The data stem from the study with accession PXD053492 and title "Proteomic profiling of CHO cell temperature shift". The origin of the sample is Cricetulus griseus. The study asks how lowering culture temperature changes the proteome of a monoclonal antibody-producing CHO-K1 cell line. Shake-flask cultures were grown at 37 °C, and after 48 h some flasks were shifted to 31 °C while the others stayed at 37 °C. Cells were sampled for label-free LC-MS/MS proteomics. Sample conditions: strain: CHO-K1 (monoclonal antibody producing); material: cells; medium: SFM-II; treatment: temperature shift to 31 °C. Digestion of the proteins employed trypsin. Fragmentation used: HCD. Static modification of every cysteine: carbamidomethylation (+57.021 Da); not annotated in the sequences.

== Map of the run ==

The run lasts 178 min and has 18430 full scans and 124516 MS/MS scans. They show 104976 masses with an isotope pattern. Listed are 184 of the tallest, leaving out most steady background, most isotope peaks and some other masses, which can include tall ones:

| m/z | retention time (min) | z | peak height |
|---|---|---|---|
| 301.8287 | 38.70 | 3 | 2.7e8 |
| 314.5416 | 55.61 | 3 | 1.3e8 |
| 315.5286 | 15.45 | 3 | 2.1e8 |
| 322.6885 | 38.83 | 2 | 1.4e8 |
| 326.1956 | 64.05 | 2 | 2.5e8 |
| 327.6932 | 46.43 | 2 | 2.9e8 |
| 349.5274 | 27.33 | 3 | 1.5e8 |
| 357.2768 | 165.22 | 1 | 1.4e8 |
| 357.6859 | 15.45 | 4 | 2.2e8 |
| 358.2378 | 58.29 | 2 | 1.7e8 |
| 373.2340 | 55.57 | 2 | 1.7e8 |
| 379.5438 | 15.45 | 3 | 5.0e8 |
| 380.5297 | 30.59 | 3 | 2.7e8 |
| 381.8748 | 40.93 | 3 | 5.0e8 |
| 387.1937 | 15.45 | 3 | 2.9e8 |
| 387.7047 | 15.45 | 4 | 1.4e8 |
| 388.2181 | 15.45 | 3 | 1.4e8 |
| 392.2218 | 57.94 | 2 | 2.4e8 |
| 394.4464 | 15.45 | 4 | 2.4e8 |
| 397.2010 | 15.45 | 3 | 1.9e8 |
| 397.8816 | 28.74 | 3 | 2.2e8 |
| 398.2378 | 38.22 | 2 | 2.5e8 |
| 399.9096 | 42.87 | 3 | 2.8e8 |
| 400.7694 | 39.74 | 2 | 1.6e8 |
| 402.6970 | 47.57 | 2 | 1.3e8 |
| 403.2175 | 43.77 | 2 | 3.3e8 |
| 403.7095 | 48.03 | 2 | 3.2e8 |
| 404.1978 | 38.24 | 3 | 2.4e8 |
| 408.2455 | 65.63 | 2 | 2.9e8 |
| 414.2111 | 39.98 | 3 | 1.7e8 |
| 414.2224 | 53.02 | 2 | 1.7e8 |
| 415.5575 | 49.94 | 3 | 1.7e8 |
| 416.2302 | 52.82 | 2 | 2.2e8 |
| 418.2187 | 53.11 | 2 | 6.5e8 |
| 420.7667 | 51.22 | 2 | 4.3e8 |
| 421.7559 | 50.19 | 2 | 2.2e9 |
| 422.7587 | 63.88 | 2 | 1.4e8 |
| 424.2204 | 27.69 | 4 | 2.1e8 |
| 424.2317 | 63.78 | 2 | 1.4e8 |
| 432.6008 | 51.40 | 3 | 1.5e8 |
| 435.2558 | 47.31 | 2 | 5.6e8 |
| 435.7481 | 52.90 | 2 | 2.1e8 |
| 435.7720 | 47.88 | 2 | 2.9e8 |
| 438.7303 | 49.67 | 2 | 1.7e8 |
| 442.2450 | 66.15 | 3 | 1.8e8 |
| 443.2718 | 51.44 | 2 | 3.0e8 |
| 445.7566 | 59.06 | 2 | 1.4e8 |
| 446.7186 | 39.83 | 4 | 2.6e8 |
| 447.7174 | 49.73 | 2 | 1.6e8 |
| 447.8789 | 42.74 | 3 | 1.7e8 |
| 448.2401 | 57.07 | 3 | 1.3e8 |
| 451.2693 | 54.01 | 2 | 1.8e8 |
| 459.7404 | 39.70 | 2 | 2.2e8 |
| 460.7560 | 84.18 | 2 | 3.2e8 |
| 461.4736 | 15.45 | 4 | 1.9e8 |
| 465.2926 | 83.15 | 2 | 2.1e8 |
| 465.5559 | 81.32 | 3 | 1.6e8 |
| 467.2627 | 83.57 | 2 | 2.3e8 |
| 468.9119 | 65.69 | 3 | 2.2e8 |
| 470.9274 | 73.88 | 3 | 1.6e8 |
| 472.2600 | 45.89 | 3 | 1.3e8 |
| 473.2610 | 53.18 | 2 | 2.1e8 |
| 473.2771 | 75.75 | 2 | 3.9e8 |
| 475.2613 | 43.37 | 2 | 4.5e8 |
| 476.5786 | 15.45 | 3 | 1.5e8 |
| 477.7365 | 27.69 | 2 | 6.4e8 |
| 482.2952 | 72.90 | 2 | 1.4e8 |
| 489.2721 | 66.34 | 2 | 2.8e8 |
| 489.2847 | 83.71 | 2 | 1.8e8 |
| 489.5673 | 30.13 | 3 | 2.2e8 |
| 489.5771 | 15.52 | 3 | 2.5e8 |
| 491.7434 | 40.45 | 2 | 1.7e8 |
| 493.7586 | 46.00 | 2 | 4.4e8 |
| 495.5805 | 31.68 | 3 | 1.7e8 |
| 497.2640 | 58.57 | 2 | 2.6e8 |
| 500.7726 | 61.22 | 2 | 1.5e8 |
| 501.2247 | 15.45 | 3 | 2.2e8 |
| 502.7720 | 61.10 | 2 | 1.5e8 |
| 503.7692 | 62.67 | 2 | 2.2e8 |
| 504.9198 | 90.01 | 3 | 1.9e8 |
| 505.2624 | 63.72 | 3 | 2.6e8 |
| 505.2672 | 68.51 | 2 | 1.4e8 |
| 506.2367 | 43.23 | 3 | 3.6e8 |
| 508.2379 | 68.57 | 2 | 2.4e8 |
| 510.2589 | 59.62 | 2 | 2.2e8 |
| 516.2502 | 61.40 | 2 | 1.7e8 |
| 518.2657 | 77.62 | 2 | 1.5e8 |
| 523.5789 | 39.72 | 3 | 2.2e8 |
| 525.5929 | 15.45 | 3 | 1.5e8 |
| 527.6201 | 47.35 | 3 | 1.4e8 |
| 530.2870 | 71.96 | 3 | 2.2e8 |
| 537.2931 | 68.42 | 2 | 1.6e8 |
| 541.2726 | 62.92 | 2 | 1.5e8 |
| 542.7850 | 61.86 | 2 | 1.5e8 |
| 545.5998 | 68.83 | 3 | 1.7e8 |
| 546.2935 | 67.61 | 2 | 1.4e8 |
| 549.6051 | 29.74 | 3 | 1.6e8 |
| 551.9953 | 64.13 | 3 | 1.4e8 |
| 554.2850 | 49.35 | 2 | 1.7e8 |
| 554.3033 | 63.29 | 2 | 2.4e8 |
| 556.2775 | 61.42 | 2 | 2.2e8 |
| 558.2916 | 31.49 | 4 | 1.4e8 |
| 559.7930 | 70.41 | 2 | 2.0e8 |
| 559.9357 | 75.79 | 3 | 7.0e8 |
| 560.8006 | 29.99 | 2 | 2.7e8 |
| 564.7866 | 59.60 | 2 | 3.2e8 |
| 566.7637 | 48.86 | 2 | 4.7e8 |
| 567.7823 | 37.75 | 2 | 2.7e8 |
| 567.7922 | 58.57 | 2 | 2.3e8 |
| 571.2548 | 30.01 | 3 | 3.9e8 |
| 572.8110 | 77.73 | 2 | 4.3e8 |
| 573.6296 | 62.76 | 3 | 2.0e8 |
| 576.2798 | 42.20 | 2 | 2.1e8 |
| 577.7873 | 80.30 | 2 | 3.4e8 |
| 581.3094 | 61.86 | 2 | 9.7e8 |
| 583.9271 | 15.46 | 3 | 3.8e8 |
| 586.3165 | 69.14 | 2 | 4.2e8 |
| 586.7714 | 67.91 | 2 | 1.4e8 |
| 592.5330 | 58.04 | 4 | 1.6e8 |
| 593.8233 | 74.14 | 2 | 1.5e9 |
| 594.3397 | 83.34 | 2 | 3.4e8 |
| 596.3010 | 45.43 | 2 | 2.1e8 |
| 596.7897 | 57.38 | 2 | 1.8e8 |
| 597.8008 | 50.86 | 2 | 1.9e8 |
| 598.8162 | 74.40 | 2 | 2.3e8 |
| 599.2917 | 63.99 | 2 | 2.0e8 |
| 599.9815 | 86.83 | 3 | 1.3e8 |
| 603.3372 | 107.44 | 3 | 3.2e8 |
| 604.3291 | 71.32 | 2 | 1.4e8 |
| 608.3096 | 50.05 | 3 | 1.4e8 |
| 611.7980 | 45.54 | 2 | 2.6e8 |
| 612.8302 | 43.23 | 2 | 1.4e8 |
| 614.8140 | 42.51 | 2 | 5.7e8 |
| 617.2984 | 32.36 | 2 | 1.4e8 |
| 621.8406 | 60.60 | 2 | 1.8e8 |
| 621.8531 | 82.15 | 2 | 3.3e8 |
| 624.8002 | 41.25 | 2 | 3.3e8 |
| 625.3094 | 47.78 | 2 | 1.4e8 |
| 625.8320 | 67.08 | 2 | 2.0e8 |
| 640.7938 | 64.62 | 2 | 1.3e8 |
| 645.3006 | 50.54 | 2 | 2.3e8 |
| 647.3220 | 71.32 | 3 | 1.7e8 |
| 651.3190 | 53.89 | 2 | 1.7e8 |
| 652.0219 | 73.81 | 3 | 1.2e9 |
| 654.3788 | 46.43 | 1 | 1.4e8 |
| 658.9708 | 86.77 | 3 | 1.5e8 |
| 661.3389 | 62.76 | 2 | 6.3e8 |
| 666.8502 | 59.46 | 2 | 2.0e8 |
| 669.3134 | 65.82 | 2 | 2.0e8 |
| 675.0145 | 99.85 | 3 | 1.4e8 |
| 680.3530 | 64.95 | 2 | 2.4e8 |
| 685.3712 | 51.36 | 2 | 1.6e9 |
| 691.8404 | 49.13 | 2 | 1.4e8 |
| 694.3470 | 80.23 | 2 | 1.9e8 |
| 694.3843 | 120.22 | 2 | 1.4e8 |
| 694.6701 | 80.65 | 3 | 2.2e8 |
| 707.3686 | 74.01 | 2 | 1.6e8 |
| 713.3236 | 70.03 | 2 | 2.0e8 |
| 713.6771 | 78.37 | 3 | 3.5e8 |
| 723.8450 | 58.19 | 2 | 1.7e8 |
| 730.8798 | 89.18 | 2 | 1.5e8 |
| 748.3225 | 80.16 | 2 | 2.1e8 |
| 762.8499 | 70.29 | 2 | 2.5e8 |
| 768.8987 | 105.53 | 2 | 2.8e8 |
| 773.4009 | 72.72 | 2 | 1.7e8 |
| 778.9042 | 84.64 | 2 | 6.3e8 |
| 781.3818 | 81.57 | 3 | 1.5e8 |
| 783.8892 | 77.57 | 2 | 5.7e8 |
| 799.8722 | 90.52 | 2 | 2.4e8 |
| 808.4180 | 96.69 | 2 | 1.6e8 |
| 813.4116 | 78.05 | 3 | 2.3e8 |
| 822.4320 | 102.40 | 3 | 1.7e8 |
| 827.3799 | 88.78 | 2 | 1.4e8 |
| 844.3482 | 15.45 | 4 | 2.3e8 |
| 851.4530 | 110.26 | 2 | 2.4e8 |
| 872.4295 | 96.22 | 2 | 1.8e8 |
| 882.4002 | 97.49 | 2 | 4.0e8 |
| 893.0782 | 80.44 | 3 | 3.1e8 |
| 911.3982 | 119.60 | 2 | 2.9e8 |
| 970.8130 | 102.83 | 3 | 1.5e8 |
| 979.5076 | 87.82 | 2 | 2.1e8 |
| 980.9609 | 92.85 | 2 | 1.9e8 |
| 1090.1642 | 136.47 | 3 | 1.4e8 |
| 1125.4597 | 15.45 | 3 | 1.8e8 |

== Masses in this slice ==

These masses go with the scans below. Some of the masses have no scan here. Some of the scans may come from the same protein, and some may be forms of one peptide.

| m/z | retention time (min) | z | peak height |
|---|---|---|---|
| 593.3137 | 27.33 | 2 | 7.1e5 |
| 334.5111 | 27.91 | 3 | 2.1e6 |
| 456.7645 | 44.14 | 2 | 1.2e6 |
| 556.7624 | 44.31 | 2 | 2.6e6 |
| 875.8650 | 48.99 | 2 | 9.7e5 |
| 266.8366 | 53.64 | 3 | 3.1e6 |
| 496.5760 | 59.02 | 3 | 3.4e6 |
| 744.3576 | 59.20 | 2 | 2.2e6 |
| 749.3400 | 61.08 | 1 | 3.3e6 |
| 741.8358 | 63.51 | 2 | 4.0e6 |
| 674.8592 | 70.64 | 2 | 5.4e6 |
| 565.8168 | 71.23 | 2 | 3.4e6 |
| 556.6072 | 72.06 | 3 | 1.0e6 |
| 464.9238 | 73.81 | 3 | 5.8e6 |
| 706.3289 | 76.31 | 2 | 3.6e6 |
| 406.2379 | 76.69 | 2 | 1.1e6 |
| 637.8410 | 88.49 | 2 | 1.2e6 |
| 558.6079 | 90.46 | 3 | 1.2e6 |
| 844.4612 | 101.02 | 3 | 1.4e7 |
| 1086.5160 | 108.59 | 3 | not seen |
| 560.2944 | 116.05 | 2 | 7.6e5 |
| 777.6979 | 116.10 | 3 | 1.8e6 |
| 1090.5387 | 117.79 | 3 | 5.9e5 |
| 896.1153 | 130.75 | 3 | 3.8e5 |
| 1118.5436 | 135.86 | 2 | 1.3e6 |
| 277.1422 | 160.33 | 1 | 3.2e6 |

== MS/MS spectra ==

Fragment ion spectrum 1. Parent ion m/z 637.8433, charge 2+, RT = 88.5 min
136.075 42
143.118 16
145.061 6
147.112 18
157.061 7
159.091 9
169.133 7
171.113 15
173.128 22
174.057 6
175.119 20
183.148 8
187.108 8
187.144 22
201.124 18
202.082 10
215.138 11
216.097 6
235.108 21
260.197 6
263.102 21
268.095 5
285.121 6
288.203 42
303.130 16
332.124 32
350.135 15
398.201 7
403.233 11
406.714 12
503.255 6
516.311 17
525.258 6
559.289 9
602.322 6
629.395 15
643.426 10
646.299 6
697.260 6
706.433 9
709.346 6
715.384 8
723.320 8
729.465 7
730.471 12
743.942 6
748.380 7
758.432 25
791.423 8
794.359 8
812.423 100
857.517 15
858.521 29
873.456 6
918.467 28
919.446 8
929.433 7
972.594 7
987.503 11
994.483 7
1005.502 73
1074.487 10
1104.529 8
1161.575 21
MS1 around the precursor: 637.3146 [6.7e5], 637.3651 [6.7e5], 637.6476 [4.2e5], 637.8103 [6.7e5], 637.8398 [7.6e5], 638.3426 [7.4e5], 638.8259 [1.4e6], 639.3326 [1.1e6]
Sequence: LGVSCEIIDLR
Conf.: very strong, 99%
Peak annotations: 143.118 -> a(2), 171.113 -> b(2), 175.119 -> y(1), 288.203 -> y(2), 403.233 -> y(3), 503.255 -> y(8)++, 516.311 -> y(4), 629.395 -> y(5), 646.299 -> b(6), 758.432 -> y(6), 918.467 -> y(7), 987.503 -> y(8)-H2O, 1005.502 -> y(8), 1161.575 -> y(10)

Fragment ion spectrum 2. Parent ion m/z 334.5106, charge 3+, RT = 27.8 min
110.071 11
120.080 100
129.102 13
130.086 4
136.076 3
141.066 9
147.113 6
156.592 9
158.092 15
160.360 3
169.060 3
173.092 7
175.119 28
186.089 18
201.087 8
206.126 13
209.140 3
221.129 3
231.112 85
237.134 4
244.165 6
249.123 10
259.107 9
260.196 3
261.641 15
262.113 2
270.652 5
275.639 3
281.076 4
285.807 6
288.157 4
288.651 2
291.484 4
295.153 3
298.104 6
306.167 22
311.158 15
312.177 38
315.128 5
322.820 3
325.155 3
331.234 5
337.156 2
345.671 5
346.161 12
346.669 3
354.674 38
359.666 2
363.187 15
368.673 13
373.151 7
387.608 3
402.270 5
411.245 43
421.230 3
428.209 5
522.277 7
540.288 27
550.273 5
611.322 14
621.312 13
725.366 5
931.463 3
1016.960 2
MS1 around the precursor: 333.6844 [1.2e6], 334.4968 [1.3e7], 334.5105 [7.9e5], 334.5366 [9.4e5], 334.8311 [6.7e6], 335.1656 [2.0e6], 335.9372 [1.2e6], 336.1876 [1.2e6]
Sequence: IYGQIDHR
Conf.: very strong, 98%
Peak annotations: 110.071 -> imm H, 136.076 -> imm Y, 156.592 -> y(2)++, 158.092 -> y(1)-NH3, 175.119 -> y(1), 261.641 -> y(4)-H2O++, 295.153 -> y(2)-NH3, 312.177 -> y(2), 354.674 -> y(6)-NH3++, 363.187 -> y(6)++, 522.277 -> y(4)-H2O, 540.288 -> y(4), 725.366 -> y(6)

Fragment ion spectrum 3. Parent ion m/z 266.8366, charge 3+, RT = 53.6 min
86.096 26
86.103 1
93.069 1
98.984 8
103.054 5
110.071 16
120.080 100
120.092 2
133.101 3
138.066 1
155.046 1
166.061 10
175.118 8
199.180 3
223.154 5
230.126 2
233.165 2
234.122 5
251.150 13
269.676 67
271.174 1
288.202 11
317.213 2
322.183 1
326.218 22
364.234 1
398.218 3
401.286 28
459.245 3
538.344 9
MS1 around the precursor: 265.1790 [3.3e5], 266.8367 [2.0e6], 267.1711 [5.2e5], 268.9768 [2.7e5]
Sequence: (ac)-RAAGILR
Conf.: strong, 85%
Next best: anything else - very weak, 15%
Peak annotations: 86.096 -> imm L/I, 175.118 -> y(1), 271.174 -> y(2)-NH3, 288.202 -> y(2), 398.218 -> b(4), 401.286 -> y(3)

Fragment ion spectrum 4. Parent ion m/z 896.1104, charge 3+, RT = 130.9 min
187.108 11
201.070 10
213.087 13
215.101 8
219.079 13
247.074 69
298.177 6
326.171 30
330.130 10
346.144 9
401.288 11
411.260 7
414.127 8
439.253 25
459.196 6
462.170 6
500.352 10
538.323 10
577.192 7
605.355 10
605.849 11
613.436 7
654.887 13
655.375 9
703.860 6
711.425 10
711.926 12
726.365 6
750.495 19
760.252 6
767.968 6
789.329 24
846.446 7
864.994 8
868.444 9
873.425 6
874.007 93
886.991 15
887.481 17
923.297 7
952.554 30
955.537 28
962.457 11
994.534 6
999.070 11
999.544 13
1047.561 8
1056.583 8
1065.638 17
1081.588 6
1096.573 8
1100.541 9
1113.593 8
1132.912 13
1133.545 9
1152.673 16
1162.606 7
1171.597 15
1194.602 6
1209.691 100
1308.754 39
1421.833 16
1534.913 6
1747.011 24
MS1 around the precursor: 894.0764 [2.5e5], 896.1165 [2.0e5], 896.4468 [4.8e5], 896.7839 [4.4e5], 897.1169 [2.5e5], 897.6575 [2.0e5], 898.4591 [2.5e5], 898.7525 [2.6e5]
Sequence: MDVDDNSYPDLLVGSLSDHIVLLR
Conf.: very strong, 99%
Peak annotations: 187.108 -> internal DV-CO, 213.087 -> internal PD, 215.101 -> internal DV, 219.079 -> a(2), 247.074 -> b(2), 326.171 -> internal PDL, 330.130 -> internal DVD, 346.144 -> b(3), 401.288 -> y(3), 439.253 -> internal PDLL, 500.352 -> y(4), 538.323 -> internal PDLLV, 605.355 -> y(11)++, 613.436 -> y(5), 654.887 -> y(12)++, 711.425 -> y(13)++, 711.926 -> y(13)++ iso1, 750.495 -> y(6), 760.252 -> b(7)-NH3, 767.968 -> y(14)++, 864.994 -> y(16)-H2O++, 874.007 -> y(16)++, 923.297 -> b(8)-NH3, 952.554 -> y(8), 955.537 -> y(17)++, 999.070 -> y(18)++, 1047.561 -> y(19)-NH3++, 1065.638 -> y(9), 1113.593 -> y(20)++, 1152.673 -> y(10), 1162.606 -> y(21)-NH3++, 1209.691 -> y(11), 1308.754 -> y(12), 1421.833 -> y(13), 1534.913 -> y(14), 1747.011 -> y(16)

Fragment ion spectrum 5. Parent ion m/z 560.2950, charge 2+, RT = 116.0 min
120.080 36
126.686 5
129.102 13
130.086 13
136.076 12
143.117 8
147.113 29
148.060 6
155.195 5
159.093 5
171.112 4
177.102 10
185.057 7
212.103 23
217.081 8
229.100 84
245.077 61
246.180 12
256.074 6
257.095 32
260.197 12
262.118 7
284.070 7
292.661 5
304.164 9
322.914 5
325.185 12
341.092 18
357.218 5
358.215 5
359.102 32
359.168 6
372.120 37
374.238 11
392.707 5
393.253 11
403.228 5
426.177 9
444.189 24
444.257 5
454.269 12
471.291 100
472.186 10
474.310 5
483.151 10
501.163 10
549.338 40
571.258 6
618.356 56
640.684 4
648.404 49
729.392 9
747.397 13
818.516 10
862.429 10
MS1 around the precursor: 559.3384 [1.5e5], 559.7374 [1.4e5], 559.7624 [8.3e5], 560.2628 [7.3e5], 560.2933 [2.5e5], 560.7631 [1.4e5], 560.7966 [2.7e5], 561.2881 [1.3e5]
Sequence: no reliable match

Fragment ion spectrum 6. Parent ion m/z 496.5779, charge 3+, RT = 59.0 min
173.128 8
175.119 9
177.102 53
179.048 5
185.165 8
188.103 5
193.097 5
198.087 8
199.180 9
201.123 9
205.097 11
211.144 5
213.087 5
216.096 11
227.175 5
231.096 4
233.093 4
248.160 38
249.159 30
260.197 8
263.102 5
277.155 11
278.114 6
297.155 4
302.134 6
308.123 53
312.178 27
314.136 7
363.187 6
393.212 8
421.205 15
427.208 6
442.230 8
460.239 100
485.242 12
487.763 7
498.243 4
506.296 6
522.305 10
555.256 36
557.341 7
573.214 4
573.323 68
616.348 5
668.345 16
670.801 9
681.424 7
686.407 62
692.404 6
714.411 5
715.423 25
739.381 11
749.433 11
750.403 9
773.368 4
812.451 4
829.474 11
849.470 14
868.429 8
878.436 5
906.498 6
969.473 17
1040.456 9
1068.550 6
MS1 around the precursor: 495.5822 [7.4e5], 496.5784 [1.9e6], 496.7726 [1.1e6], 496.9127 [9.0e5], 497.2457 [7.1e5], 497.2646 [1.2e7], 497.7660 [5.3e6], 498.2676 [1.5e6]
Sequence: GFNTVTEAIGADHR
Conf.: very strong, 99%
Peak annotations: 175.119 -> y(1), 177.102 -> a(2), 205.097 -> b(2), 302.134 -> internal TEA, 312.178 -> y(2), 427.208 -> y(3), 485.242 -> y(9)++, 498.243 -> y(4), 555.256 -> y(5), 668.345 -> y(6), 739.381 -> y(7), 868.429 -> y(8), 969.473 -> y(9), 1068.550 -> y(10)
Probable second peptide in the scan: SGYLLPDTK/2 at m/z 497.26, with 248.160 -> y(2), 308.123 -> b(3), 363.187 -> y(3), 421.205 -> b(4), 460.239 -> y(4), 573.323 -> y(5), 686.407 -> y(6), 849.470 -> y(7), 906.498 -> y(8)

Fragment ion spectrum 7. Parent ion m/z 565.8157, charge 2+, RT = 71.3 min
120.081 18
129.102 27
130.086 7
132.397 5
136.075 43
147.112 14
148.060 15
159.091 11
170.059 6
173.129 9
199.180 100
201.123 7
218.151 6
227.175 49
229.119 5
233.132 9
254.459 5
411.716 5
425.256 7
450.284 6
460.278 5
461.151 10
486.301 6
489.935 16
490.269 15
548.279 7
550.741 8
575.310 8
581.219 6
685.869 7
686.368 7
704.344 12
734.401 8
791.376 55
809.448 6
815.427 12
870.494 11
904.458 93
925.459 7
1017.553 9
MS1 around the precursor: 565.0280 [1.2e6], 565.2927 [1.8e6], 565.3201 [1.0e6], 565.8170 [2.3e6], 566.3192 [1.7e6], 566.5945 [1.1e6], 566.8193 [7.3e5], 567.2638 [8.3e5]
Sequence: LLLSEDEIAK
Conf.: very strong, 99%
Peak annotations: 129.102 -> y(1)-H2O, 130.086 -> y(1)-NH3, 147.112 -> y(1), 199.180 -> a(2), 201.123 -> y(2)-NH3, 218.151 -> y(2), 227.175 -> b(2), 460.278 -> y(4), 461.151 -> internal SEDE, 575.310 -> y(5), 704.344 -> y(6), 791.376 -> y(7), 904.458 -> y(8), 1017.553 -> y(9)

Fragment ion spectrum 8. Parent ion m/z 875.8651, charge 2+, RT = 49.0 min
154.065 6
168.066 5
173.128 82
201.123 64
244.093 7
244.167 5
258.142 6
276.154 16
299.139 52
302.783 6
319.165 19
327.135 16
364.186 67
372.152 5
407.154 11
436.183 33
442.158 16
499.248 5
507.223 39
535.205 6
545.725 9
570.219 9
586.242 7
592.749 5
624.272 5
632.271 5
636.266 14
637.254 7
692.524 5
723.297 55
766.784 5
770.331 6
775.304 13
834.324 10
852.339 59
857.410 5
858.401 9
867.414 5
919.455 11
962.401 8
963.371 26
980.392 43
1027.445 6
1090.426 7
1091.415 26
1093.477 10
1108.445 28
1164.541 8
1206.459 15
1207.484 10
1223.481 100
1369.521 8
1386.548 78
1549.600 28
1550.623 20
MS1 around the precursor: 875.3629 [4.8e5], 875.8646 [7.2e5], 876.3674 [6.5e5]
Sequence: SLYYDQQESEACEK at M+1
Conf.: very strong, 99%
Peak annotations: 173.128 -> a(2), 201.123 -> b(2), 244.093 -> internal DQ, 258.142 -> y(2)-H2O, 276.154 -> y(2), 299.139 -> internal YY-CO, 327.135 -> internal YY, 364.186 -> b(3), 372.152 -> internal DQQ, 407.154 -> internal YDQ, 436.183 -> y(3), 442.158 -> internal YYD, 507.223 -> y(4), 545.725 -> y(9)-H2O++, 570.219 -> internal YYDQ, 624.272 -> b(5)-H2O, 636.266 -> y(5), 723.297 -> y(6), 766.784 -> y(12)-NH3++, 770.331 -> b(6), 775.304 -> y(12)++, 834.324 -> y(7)-H2O, 852.339 -> y(7), 962.401 -> y(8)-H2O, 963.371 -> y(8)-NH3, 980.392 -> y(8), 1027.445 -> b(8), 1090.426 -> y(9)-H2O, 1091.415 -> y(9)-NH3, 1108.445 -> y(9), 1206.459 -> y(10)-NH3, 1223.481 -> y(10), 1369.521 -> y(11)-NH3, 1386.548 -> y(11), 1549.600 -> y(12)

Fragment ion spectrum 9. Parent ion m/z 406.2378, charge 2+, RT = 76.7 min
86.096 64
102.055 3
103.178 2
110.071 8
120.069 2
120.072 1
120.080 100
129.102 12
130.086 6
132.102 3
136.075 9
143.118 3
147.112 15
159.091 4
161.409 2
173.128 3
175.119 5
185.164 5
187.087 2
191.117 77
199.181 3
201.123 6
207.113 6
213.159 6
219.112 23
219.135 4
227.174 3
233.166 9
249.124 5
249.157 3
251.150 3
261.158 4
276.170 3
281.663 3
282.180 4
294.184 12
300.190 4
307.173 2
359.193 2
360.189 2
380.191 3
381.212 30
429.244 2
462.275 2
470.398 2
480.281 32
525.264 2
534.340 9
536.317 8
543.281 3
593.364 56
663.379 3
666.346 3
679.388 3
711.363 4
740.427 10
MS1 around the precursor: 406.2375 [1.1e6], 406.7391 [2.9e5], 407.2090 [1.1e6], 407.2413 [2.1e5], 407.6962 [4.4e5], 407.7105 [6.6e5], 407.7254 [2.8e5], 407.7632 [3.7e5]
Sequence: AFIVSFK
Conf.: very strong, 99%
Peak annotations: 86.096 -> imm L/I, 120.080 -> imm F, 129.102 -> y(1)-H2O, 130.086 -> y(1)-NH3, 147.112 -> y(1), 185.164 -> internal IV-CO, 191.117 -> a(2), 213.159 -> internal IV, 219.112 -> b(2), 233.166 -> internal FI-CO, 261.158 -> internal FI, 276.170 -> y(2)-H2O, 282.180 -> internal IVS-H2O, 294.184 -> y(2), 300.190 -> internal IVS, 381.212 -> y(3), 480.281 -> y(4), 593.364 -> y(5), 740.427 -> y(6)

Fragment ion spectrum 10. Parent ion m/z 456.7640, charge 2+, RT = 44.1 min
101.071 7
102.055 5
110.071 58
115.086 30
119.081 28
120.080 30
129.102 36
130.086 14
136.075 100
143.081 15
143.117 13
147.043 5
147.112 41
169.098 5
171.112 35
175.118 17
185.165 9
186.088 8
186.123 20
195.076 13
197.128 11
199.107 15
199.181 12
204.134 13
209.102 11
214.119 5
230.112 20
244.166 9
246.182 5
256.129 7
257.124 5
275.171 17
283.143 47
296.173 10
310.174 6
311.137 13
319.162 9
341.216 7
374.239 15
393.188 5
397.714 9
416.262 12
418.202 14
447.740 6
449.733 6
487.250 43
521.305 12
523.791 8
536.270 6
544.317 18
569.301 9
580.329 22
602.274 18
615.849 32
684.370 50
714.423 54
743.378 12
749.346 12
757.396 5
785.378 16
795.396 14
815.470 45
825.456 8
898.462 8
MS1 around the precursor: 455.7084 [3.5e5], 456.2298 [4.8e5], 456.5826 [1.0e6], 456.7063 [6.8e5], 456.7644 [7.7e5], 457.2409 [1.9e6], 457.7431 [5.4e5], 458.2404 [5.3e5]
Sequence: PTGLQGALR
Conf.: strong, 90%
Next best: PTGPGSIRK - very weak, 10%
Another sequence also explains some of the peaks.
Peak annotations for the leading candidate: 101.071 -> imm Q, 171.112 -> a(2), 175.118 -> y(1), 199.107 -> b(2), 256.129 -> b(3), 416.262 -> y(4), 544.317 -> y(5), 714.423 -> y(7), 815.470 -> y(8)

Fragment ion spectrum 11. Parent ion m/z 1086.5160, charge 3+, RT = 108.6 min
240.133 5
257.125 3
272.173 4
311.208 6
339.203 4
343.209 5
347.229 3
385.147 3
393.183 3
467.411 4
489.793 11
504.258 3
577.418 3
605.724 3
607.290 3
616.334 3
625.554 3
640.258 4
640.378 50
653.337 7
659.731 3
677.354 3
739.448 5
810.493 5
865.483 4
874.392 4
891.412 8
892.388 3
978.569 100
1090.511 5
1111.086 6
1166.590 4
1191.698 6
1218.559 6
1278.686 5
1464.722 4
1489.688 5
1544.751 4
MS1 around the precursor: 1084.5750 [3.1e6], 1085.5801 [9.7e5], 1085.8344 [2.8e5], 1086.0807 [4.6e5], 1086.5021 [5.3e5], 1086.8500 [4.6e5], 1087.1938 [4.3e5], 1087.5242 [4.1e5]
Sequence: LAMDFGGAGAAQQGLTDSCQSGGVPAAVPSLAPR
Conf.: strong, 90%
Peak annotations: 240.133 -> internal PAA, 257.125 -> internal QQ, 272.173 -> y(2), 339.203 -> internal VPAA, 343.209 -> y(3), 489.793 -> y(10)++, 640.378 -> y(6), 739.448 -> y(7), 810.493 -> y(8), 891.412 -> b(10), 978.569 -> y(10), 1090.511 -> b(12), 1191.698 -> y(13), 1218.559 -> b(13), 1489.688 -> b(16)

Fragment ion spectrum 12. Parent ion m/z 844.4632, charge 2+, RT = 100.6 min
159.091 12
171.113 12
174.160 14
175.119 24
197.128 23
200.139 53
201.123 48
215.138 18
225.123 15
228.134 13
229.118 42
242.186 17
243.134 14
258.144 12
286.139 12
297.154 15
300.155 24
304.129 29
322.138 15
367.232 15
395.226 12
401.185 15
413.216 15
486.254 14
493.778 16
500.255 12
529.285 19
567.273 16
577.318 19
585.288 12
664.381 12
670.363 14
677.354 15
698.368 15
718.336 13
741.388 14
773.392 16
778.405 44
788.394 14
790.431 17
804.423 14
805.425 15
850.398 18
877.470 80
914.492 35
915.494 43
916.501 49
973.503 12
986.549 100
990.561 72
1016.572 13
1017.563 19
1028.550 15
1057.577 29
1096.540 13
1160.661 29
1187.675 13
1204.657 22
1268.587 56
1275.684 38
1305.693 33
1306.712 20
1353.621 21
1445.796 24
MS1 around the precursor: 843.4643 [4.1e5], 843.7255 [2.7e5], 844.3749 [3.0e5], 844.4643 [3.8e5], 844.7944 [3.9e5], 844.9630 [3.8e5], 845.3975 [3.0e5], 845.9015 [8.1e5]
Sequence: ELGIDGLIVTNTTVSR
Conf.: very strong, 99%
Peak annotations: 175.119 -> y(1), 215.138 -> a(2), 225.123 -> b(2)-H2O, 243.134 -> b(2), 286.139 -> internal GID, 300.155 -> b(3), 395.226 -> b(4)-H2O, 567.273 -> b(6)-H2O, 585.288 -> b(6), 677.354 -> y(6), 698.368 -> b(7), 778.405 -> y(7), 877.470 -> y(8), 990.561 -> y(9), 1160.661 -> y(11), 1275.684 -> y(12), 1445.796 -> y(14)

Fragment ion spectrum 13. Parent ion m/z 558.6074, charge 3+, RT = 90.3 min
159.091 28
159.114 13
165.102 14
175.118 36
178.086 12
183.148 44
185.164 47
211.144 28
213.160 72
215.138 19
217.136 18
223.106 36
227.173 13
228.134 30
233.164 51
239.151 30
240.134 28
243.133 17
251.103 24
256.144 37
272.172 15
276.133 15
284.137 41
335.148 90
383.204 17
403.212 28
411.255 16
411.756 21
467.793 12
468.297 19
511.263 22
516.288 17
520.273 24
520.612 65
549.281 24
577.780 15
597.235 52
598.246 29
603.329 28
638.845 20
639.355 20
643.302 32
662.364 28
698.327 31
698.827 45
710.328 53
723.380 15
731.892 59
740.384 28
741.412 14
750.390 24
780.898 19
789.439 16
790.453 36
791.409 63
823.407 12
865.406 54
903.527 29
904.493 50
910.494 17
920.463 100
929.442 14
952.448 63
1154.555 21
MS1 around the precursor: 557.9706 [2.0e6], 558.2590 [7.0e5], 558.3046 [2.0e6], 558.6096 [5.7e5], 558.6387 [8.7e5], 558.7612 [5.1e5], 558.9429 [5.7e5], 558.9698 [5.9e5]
Sequence: IFQMDEGLSHIMPR
Conf.: very strong, 99%
Peak annotations: 175.118 -> y(1), 233.164 -> a(2), 272.172 -> y(2), 403.212 -> y(3), 511.263 -> y(9)-H2O++, 516.288 -> y(4), 520.273 -> y(9)++, 577.780 -> y(10)++, 643.302 -> y(11)++, 698.327 -> y(12)-H2O++, 698.827 -> y(12)-NH3++, 740.384 -> y(6), 910.494 -> y(8), 1154.555 -> y(10)

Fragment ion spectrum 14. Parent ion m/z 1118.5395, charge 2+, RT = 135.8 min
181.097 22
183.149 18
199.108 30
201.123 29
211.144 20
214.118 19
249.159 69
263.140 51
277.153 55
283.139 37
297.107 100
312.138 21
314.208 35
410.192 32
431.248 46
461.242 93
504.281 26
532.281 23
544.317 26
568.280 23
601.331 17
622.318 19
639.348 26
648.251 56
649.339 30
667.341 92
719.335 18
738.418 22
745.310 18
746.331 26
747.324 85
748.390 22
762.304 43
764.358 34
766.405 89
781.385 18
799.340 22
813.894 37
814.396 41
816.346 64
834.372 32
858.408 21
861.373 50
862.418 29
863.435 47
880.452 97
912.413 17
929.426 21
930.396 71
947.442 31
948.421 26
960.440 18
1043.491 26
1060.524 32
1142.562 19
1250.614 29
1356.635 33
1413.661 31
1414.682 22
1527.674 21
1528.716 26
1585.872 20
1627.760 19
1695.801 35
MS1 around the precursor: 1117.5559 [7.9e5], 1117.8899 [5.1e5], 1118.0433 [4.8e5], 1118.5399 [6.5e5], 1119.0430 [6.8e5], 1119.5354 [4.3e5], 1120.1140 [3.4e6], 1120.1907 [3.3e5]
Sequence: VYGSFLVNPESGYNVSLLYD
Conf.: strong, 90%
Peak annotations: 263.140 -> b(2), 297.107 -> y(2), 314.208 -> internal SLL, 410.192 -> y(3), 639.348 -> a(6), 649.339 -> b(6)-H2O, 667.341 -> b(6), 738.418 -> a(7), 748.390 -> b(7)-H2O, 766.405 -> b(7), 863.435 -> b(8)-NH3, 880.452 -> b(8), 1043.491 -> y(9), 1250.614 -> b(12), 1356.635 -> y(12), 1413.661 -> b(13), 1695.801 -> b(16)-H2O

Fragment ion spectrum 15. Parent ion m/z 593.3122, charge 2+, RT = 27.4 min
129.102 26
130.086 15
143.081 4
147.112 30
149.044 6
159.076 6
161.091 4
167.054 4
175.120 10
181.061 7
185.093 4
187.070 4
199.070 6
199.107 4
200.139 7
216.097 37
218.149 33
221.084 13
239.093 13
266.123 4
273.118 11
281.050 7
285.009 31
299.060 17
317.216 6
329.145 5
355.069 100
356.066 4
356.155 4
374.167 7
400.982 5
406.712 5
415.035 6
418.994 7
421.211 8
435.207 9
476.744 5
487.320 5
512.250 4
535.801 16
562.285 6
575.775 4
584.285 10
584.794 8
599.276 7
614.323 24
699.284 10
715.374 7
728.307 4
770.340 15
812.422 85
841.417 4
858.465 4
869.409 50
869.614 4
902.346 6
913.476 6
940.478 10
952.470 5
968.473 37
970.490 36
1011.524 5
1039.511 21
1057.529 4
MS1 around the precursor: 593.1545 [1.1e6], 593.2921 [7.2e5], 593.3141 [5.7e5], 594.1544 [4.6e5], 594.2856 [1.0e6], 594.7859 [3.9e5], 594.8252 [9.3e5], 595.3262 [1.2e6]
Sequence: DASGRPDAVVAK
Conf.: very strong, 98%
Peak annotations: 129.102 -> y(1)-H2O, 130.086 -> y(1)-NH3, 147.112 -> y(1), 159.076 -> a(2), 187.070 -> b(2), 200.139 -> y(2)-H2O, 216.097 -> internal ASG, 218.149 -> y(2), 317.216 -> y(3), 435.207 -> b(9)++, 487.320 -> y(5), 535.801 -> y(11)++, 584.794 -> parent-NH3++, 770.340 -> b(8), 841.417 -> a(9), 869.409 -> b(9), 940.478 -> a(10), 968.473 -> b(10), 1011.524 -> a(11), 1039.511 -> b(11)

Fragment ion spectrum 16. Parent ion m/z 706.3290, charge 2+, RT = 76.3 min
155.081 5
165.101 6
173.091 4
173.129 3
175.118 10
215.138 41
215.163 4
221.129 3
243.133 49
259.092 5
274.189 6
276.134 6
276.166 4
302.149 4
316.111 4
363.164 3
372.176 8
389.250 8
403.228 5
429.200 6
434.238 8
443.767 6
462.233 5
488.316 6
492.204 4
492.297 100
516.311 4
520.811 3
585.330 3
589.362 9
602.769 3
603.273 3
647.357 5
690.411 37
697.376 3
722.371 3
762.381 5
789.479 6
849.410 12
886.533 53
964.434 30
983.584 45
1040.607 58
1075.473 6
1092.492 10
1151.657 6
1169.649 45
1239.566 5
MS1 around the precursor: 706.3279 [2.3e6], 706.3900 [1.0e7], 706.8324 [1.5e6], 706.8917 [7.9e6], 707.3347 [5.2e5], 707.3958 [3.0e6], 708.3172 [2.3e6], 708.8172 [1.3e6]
Sequence: ATFQDSDMLEVR
Conf.: very strong, 99%
Peak annotations: 155.081 -> b(2)-H2O, 173.091 -> b(2), 175.118 -> y(1), 274.189 -> y(2), 302.149 -> b(3)-H2O, 403.228 -> y(3), 516.311 -> y(4), 647.357 -> y(5), 762.381 -> y(6), 849.410 -> y(7), 964.434 -> y(8), 1075.473 -> y(9)-NH3, 1092.492 -> y(9), 1239.566 -> y(10)
Probable second peptide in the scan: LEEGPPVTTVLTR/2 at m/z 706.39, with 243.133 -> b(2), 276.166 -> y(2), 372.176 -> b(3), 389.250 -> y(3), 429.200 -> b(4), 488.316 -> y(4), 589.362 -> y(5), 690.411 -> y(6), 722.371 -> b(7), 789.479 -> y(7), 886.533 -> y(8), 983.584 -> y(9), 1040.607 -> y(10), 1169.649 -> y(11)

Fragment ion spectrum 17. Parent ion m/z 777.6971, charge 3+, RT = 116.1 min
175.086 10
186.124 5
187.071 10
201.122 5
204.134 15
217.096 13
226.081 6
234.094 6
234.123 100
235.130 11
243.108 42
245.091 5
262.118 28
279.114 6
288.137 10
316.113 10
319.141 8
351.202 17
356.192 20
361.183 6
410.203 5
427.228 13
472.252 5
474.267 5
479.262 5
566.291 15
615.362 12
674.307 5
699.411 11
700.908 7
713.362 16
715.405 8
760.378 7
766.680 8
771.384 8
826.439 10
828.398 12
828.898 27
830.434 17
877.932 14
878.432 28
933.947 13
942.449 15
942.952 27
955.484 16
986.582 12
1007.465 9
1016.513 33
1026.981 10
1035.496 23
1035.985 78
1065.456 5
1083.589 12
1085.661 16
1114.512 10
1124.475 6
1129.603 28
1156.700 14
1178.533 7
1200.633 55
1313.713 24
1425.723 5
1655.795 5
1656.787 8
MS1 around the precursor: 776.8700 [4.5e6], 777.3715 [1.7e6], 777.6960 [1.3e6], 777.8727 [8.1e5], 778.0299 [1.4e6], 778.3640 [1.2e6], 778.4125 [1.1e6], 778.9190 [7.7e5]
Sequence: NFGEEVDDDNLKELFSQFGK
Conf.: very strong, 99%
Peak annotations: 186.124 -> y(2)-H2O, 204.134 -> y(2), 234.123 -> a(2), 245.091 -> b(2)-NH3, 262.118 -> b(2), 316.113 -> internal GEE, 319.141 -> b(3), 351.202 -> y(3), 479.262 -> y(4), 566.291 -> y(5), 713.362 -> y(6), 826.439 -> y(7), 828.398 -> y(14)++, 877.932 -> y(15)++, 878.432 -> y(15)++ iso1, 933.947 -> y(16)-NH3++, 942.449 -> y(16)++, 942.952 -> y(16)++ iso1, 955.484 -> y(8), 1026.981 -> y(18)-NH3++, 1035.496 -> y(18)++, 1083.589 -> y(9), 1425.723 -> y(12), 1655.795 -> y(14), 1656.787 -> y(14) iso1

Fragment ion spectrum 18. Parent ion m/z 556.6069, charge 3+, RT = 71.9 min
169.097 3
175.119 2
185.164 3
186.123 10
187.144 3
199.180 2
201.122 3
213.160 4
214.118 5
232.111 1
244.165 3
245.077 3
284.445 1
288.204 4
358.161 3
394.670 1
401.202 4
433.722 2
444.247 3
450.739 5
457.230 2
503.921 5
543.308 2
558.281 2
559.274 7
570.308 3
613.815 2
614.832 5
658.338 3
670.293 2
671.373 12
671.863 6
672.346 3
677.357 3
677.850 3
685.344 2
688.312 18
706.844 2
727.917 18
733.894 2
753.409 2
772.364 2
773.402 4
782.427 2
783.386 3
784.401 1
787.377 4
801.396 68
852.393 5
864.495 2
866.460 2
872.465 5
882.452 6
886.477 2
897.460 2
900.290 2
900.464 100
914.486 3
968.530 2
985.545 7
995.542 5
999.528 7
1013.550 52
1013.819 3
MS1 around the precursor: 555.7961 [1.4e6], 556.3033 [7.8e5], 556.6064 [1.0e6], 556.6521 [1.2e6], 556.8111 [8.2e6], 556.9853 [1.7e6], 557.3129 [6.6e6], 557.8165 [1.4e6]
Sequence: no reliable match

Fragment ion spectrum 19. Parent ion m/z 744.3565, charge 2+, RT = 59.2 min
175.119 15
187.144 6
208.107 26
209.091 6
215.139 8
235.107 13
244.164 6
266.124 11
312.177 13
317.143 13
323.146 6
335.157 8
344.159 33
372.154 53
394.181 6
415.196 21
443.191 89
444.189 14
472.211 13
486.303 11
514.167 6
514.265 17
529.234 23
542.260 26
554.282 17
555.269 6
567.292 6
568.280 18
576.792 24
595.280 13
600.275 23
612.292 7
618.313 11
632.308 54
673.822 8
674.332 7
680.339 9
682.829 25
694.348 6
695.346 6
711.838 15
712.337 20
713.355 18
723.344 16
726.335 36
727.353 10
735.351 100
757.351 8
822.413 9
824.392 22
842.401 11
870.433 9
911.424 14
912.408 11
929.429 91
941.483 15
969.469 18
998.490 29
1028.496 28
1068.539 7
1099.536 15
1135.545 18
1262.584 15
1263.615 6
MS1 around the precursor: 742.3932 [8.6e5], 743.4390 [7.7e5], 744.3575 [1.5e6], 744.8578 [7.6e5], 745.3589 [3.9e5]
The same neutral mass as scan 6, in a different charge state and at about the same time. Shared peaks include scan 6's y(1), y(2), y(5), y(9) and y(10).
Sequence: GFNTVTEAIGADHR
Conf.: weak, 60%
Next best: anything else - weak, 40%
Peak annotations: 175.119 -> y(1), 312.177 -> y(2), 555.269 -> y(5), 576.792 -> y(11)-NH3++, 735.351 -> parent-H2O++, 969.469 -> y(9), 1068.539 -> y(10)

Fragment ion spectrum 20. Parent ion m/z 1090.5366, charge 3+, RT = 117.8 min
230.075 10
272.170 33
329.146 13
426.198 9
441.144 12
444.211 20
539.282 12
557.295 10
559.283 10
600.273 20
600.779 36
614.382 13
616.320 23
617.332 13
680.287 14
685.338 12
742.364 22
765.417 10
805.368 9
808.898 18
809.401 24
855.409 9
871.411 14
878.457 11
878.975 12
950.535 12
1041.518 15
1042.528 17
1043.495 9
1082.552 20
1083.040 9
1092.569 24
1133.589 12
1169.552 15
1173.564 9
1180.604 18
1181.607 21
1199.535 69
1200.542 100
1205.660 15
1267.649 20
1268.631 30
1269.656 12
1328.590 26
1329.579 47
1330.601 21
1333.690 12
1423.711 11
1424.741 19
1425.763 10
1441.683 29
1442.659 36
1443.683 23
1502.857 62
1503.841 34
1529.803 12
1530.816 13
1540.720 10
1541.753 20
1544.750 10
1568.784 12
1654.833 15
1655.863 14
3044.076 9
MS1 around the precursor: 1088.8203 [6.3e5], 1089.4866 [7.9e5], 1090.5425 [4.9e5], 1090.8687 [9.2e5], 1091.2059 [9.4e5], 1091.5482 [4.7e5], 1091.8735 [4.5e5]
Sequence: LDNTIQDAGLYQGQVLVIEPQNEDGTWPR
Conf.: strong, 90%
Peak annotations: 272.170 -> y(2), 426.198 -> b(4)-H2O, 444.211 -> b(4), 539.282 -> b(5)-H2O, 557.295 -> b(5), 600.273 -> y(10)++, 616.320 -> y(5), 685.338 -> b(6), 871.411 -> b(8), 1041.518 -> b(10), 1042.528 -> b(10) iso1, 1199.535 -> y(10), 1200.542 -> y(10) iso1, 1328.590 -> y(11), 1441.683 -> y(12), 1540.720 -> y(13)

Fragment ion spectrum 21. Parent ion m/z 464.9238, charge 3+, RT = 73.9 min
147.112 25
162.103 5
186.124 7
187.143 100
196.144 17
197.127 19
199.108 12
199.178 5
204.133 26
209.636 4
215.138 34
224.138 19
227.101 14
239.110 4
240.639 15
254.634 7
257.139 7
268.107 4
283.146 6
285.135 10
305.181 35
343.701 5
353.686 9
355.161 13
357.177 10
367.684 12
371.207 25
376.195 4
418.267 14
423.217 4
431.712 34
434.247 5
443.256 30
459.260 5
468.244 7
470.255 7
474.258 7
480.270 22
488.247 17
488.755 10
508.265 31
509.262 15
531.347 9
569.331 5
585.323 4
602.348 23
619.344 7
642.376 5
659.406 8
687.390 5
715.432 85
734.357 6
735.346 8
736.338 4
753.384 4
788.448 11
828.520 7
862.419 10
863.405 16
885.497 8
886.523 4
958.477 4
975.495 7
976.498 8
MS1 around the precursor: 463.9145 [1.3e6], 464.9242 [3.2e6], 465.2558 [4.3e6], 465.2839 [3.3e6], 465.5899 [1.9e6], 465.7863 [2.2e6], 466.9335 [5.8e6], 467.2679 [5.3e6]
Sequence: TGAVYLCPLSALK
Conf.: weak, 40%
Next best: KQCTRVTTLTGK - very weak, 10%; anything else - weak, 50%
Another sequence also explains some of the peaks.
Peak annotations for the leading candidate: 147.112 -> y(1), 209.636 -> y(4)++, 418.267 -> y(4), 531.347 -> y(5), 788.448 -> y(7), 862.419 -> b(8), 975.495 -> b(9), 976.498 -> b(9) iso1

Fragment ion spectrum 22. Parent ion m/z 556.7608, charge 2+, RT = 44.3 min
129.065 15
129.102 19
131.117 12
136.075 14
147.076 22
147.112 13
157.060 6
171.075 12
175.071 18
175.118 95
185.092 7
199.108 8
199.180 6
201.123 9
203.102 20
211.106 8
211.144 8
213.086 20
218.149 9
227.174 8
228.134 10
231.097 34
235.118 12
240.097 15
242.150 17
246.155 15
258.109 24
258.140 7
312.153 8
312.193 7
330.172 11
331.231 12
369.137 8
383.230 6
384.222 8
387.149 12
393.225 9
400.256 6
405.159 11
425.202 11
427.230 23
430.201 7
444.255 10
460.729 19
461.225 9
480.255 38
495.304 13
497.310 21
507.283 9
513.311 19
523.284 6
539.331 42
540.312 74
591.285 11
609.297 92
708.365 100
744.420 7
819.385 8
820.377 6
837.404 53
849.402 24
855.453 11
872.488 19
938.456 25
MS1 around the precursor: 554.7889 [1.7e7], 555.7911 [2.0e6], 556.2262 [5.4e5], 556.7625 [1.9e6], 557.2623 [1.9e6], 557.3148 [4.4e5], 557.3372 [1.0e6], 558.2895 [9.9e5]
Sequence: SSTEVESFAR
Conf.: very strong, 99%
Peak annotations: 147.076 -> a(2), 157.060 -> b(2)-H2O, 175.071 -> b(2), 175.118 -> y(1), 203.102 -> internal TE-CO, 213.086 -> internal TE-H2O, 231.097 -> internal TE, 246.155 -> y(2), 258.109 -> b(3)-H2O, 387.149 -> b(4)-H2O, 393.225 -> y(3), 405.159 -> b(4), 460.729 -> y(8)-H2O++, 480.255 -> y(4), 591.285 -> y(5)-H2O, 609.297 -> y(5), 708.365 -> y(6), 820.377 -> y(7)-NH3, 837.404 -> y(7), 938.456 -> y(8)

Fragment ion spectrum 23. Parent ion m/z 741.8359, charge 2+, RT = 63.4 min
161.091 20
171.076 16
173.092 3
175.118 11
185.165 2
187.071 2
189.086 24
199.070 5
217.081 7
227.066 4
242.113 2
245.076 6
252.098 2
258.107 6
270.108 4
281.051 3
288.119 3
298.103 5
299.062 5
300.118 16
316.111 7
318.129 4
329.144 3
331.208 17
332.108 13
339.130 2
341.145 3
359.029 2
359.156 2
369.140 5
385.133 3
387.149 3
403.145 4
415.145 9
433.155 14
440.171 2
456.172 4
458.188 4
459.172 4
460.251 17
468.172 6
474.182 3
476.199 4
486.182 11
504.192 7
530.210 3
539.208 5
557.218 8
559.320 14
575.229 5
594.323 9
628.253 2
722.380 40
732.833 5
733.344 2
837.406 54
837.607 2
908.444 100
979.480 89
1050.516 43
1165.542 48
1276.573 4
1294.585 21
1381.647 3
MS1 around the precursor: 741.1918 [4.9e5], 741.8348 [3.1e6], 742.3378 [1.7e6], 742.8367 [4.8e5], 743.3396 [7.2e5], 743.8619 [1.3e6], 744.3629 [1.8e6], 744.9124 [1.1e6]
Sequence: TSEDAAADYVEGVR
Conf.: very strong, 99%
Peak annotations: 161.091 -> a(2), 171.076 -> b(2)-H2O, 175.118 -> y(1), 187.071 -> internal DA, 189.086 -> b(2), 199.070 -> internal SE-H2O, 217.081 -> internal SE, 227.066 -> internal ED-H2O, 245.076 -> internal ED, 258.107 -> internal DAA, 298.103 -> internal EDA-H2O, 300.118 -> b(3)-H2O, 316.111 -> internal EDA, 318.129 -> b(3), 329.144 -> internal DAAA, 331.208 -> y(3), 332.108 -> internal SED, 387.149 -> internal EDAA, 403.145 -> internal SEDA, 415.145 -> b(4)-H2O, 433.155 -> b(4), 460.251 -> y(4), 476.199 -> a(5), 486.182 -> b(5)-H2O, 504.192 -> b(5), 557.218 -> b(6)-H2O, 559.320 -> y(5), 575.229 -> b(6), 628.253 -> b(7)-H2O, 722.380 -> y(6), 732.833 -> parent-H2O++, 837.406 -> y(7), 908.444 -> y(8), 979.480 -> y(9), 1050.516 -> y(10), 1165.542 -> y(11), 1276.573 -> y(12)-H2O, 1294.585 -> y(12)

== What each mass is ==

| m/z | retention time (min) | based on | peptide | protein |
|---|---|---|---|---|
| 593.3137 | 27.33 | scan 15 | DASGRPDAVVAK | Usp4 |
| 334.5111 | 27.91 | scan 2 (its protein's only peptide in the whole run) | IYGQIDHR | Uncharacterized protein (G3GSI0) (rests on one peptide) |
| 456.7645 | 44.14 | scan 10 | PTGLQGALR | Dhodh |
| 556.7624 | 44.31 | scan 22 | SSTEVESFAR | Gpx8 |
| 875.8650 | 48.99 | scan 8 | SLYYDQQESEACEK at M+1 | Usp4 |
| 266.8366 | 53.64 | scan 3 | (ac)-RAAGILR | Bckdhb |
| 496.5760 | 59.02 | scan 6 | GFNTVTEAIGADHR | Dhodh |
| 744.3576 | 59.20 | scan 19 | GFNTVTEAIGADHR (uncertain) | Dhodh, if the peptide is right |
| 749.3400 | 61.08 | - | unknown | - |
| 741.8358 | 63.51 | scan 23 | TSEDAAADYVEGVR | Dhodh |
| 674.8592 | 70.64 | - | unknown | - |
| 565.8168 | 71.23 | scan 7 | LLLSEDEIAK | Ppcs |
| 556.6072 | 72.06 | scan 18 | unknown | - |
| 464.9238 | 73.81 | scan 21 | TGAVYLCPLSALK (only a guess) | Itga3, if the peptide is right |
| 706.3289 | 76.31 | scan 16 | ATFQDSDMLEVR | Dhodh |
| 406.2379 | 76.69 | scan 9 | AFIVSFK | Ppcs |
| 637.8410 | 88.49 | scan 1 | LGVSCEIIDLR | Bckdhb |
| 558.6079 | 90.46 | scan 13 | IFQMDEGLSHIMPR | Usp4 |
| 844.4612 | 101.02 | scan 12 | ELGIDGLIVTNTTVSR | Dhodh |
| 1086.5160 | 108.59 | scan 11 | LAMDFGGAGAAQQGLTDSCQSGGVPAAVPSLAPR | Pabpc4 |
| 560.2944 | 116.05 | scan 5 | unknown | - |
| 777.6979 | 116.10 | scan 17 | NFGEEVDDDNLKELFSQFGK | Pabpc4 |
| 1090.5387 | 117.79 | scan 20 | LDNTIQDAGLYQGQVLVIEPQNEDGTWPR | Usp4 |
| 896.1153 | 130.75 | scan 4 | MDVDDNSYPDLLVGSLSDHIVLLR | Itga3 |
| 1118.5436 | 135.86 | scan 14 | VYGSFLVNPESGYNVSLLYD | Arpc2 |
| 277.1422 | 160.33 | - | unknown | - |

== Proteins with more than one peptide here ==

- Scans 1 and 3: 2 peptides of 3-methyl-2-oxobutanoate dehydrogenase (2-methylpropanoyl-transferring) (Bckdhb, A0A9J7FSM8). These scans cover residues 7-13 and 293-303 of its 421 residues.
- Scans 6, 10, 12, 16 and 23: 5 peptides of Dihydroorotate dehydrogenase (quinone), mitochondrial (Dhodh, G3HAH3). These scans cover residues 70-81, 186-199, 273-297 and 381-394 of its 395 residues. Scan 19 may belong here too.
- Scans 7 and 9: 2 peptides of Phosphopantothenate--cysteine ligase (Ppcs, G3IEX5). These scans cover residues 225-231 and 278-287 of its 311 residues.
- Scans 8, 13, 15 and 20: 4 peptides of Ubiquitin carboxyl-terminal hydrolase (Usp4, A0A8C2LTD4). These scans cover residues 198-226, 422-433, 546-559 and 747-760 of its 963 residues.
- Scans 11 and 17: 2 peptides of Polyadenylate-binding protein (Pabpc4, A0A8C2MFB6). These scans cover residues 197-216 and 492-525 of its 663 residues.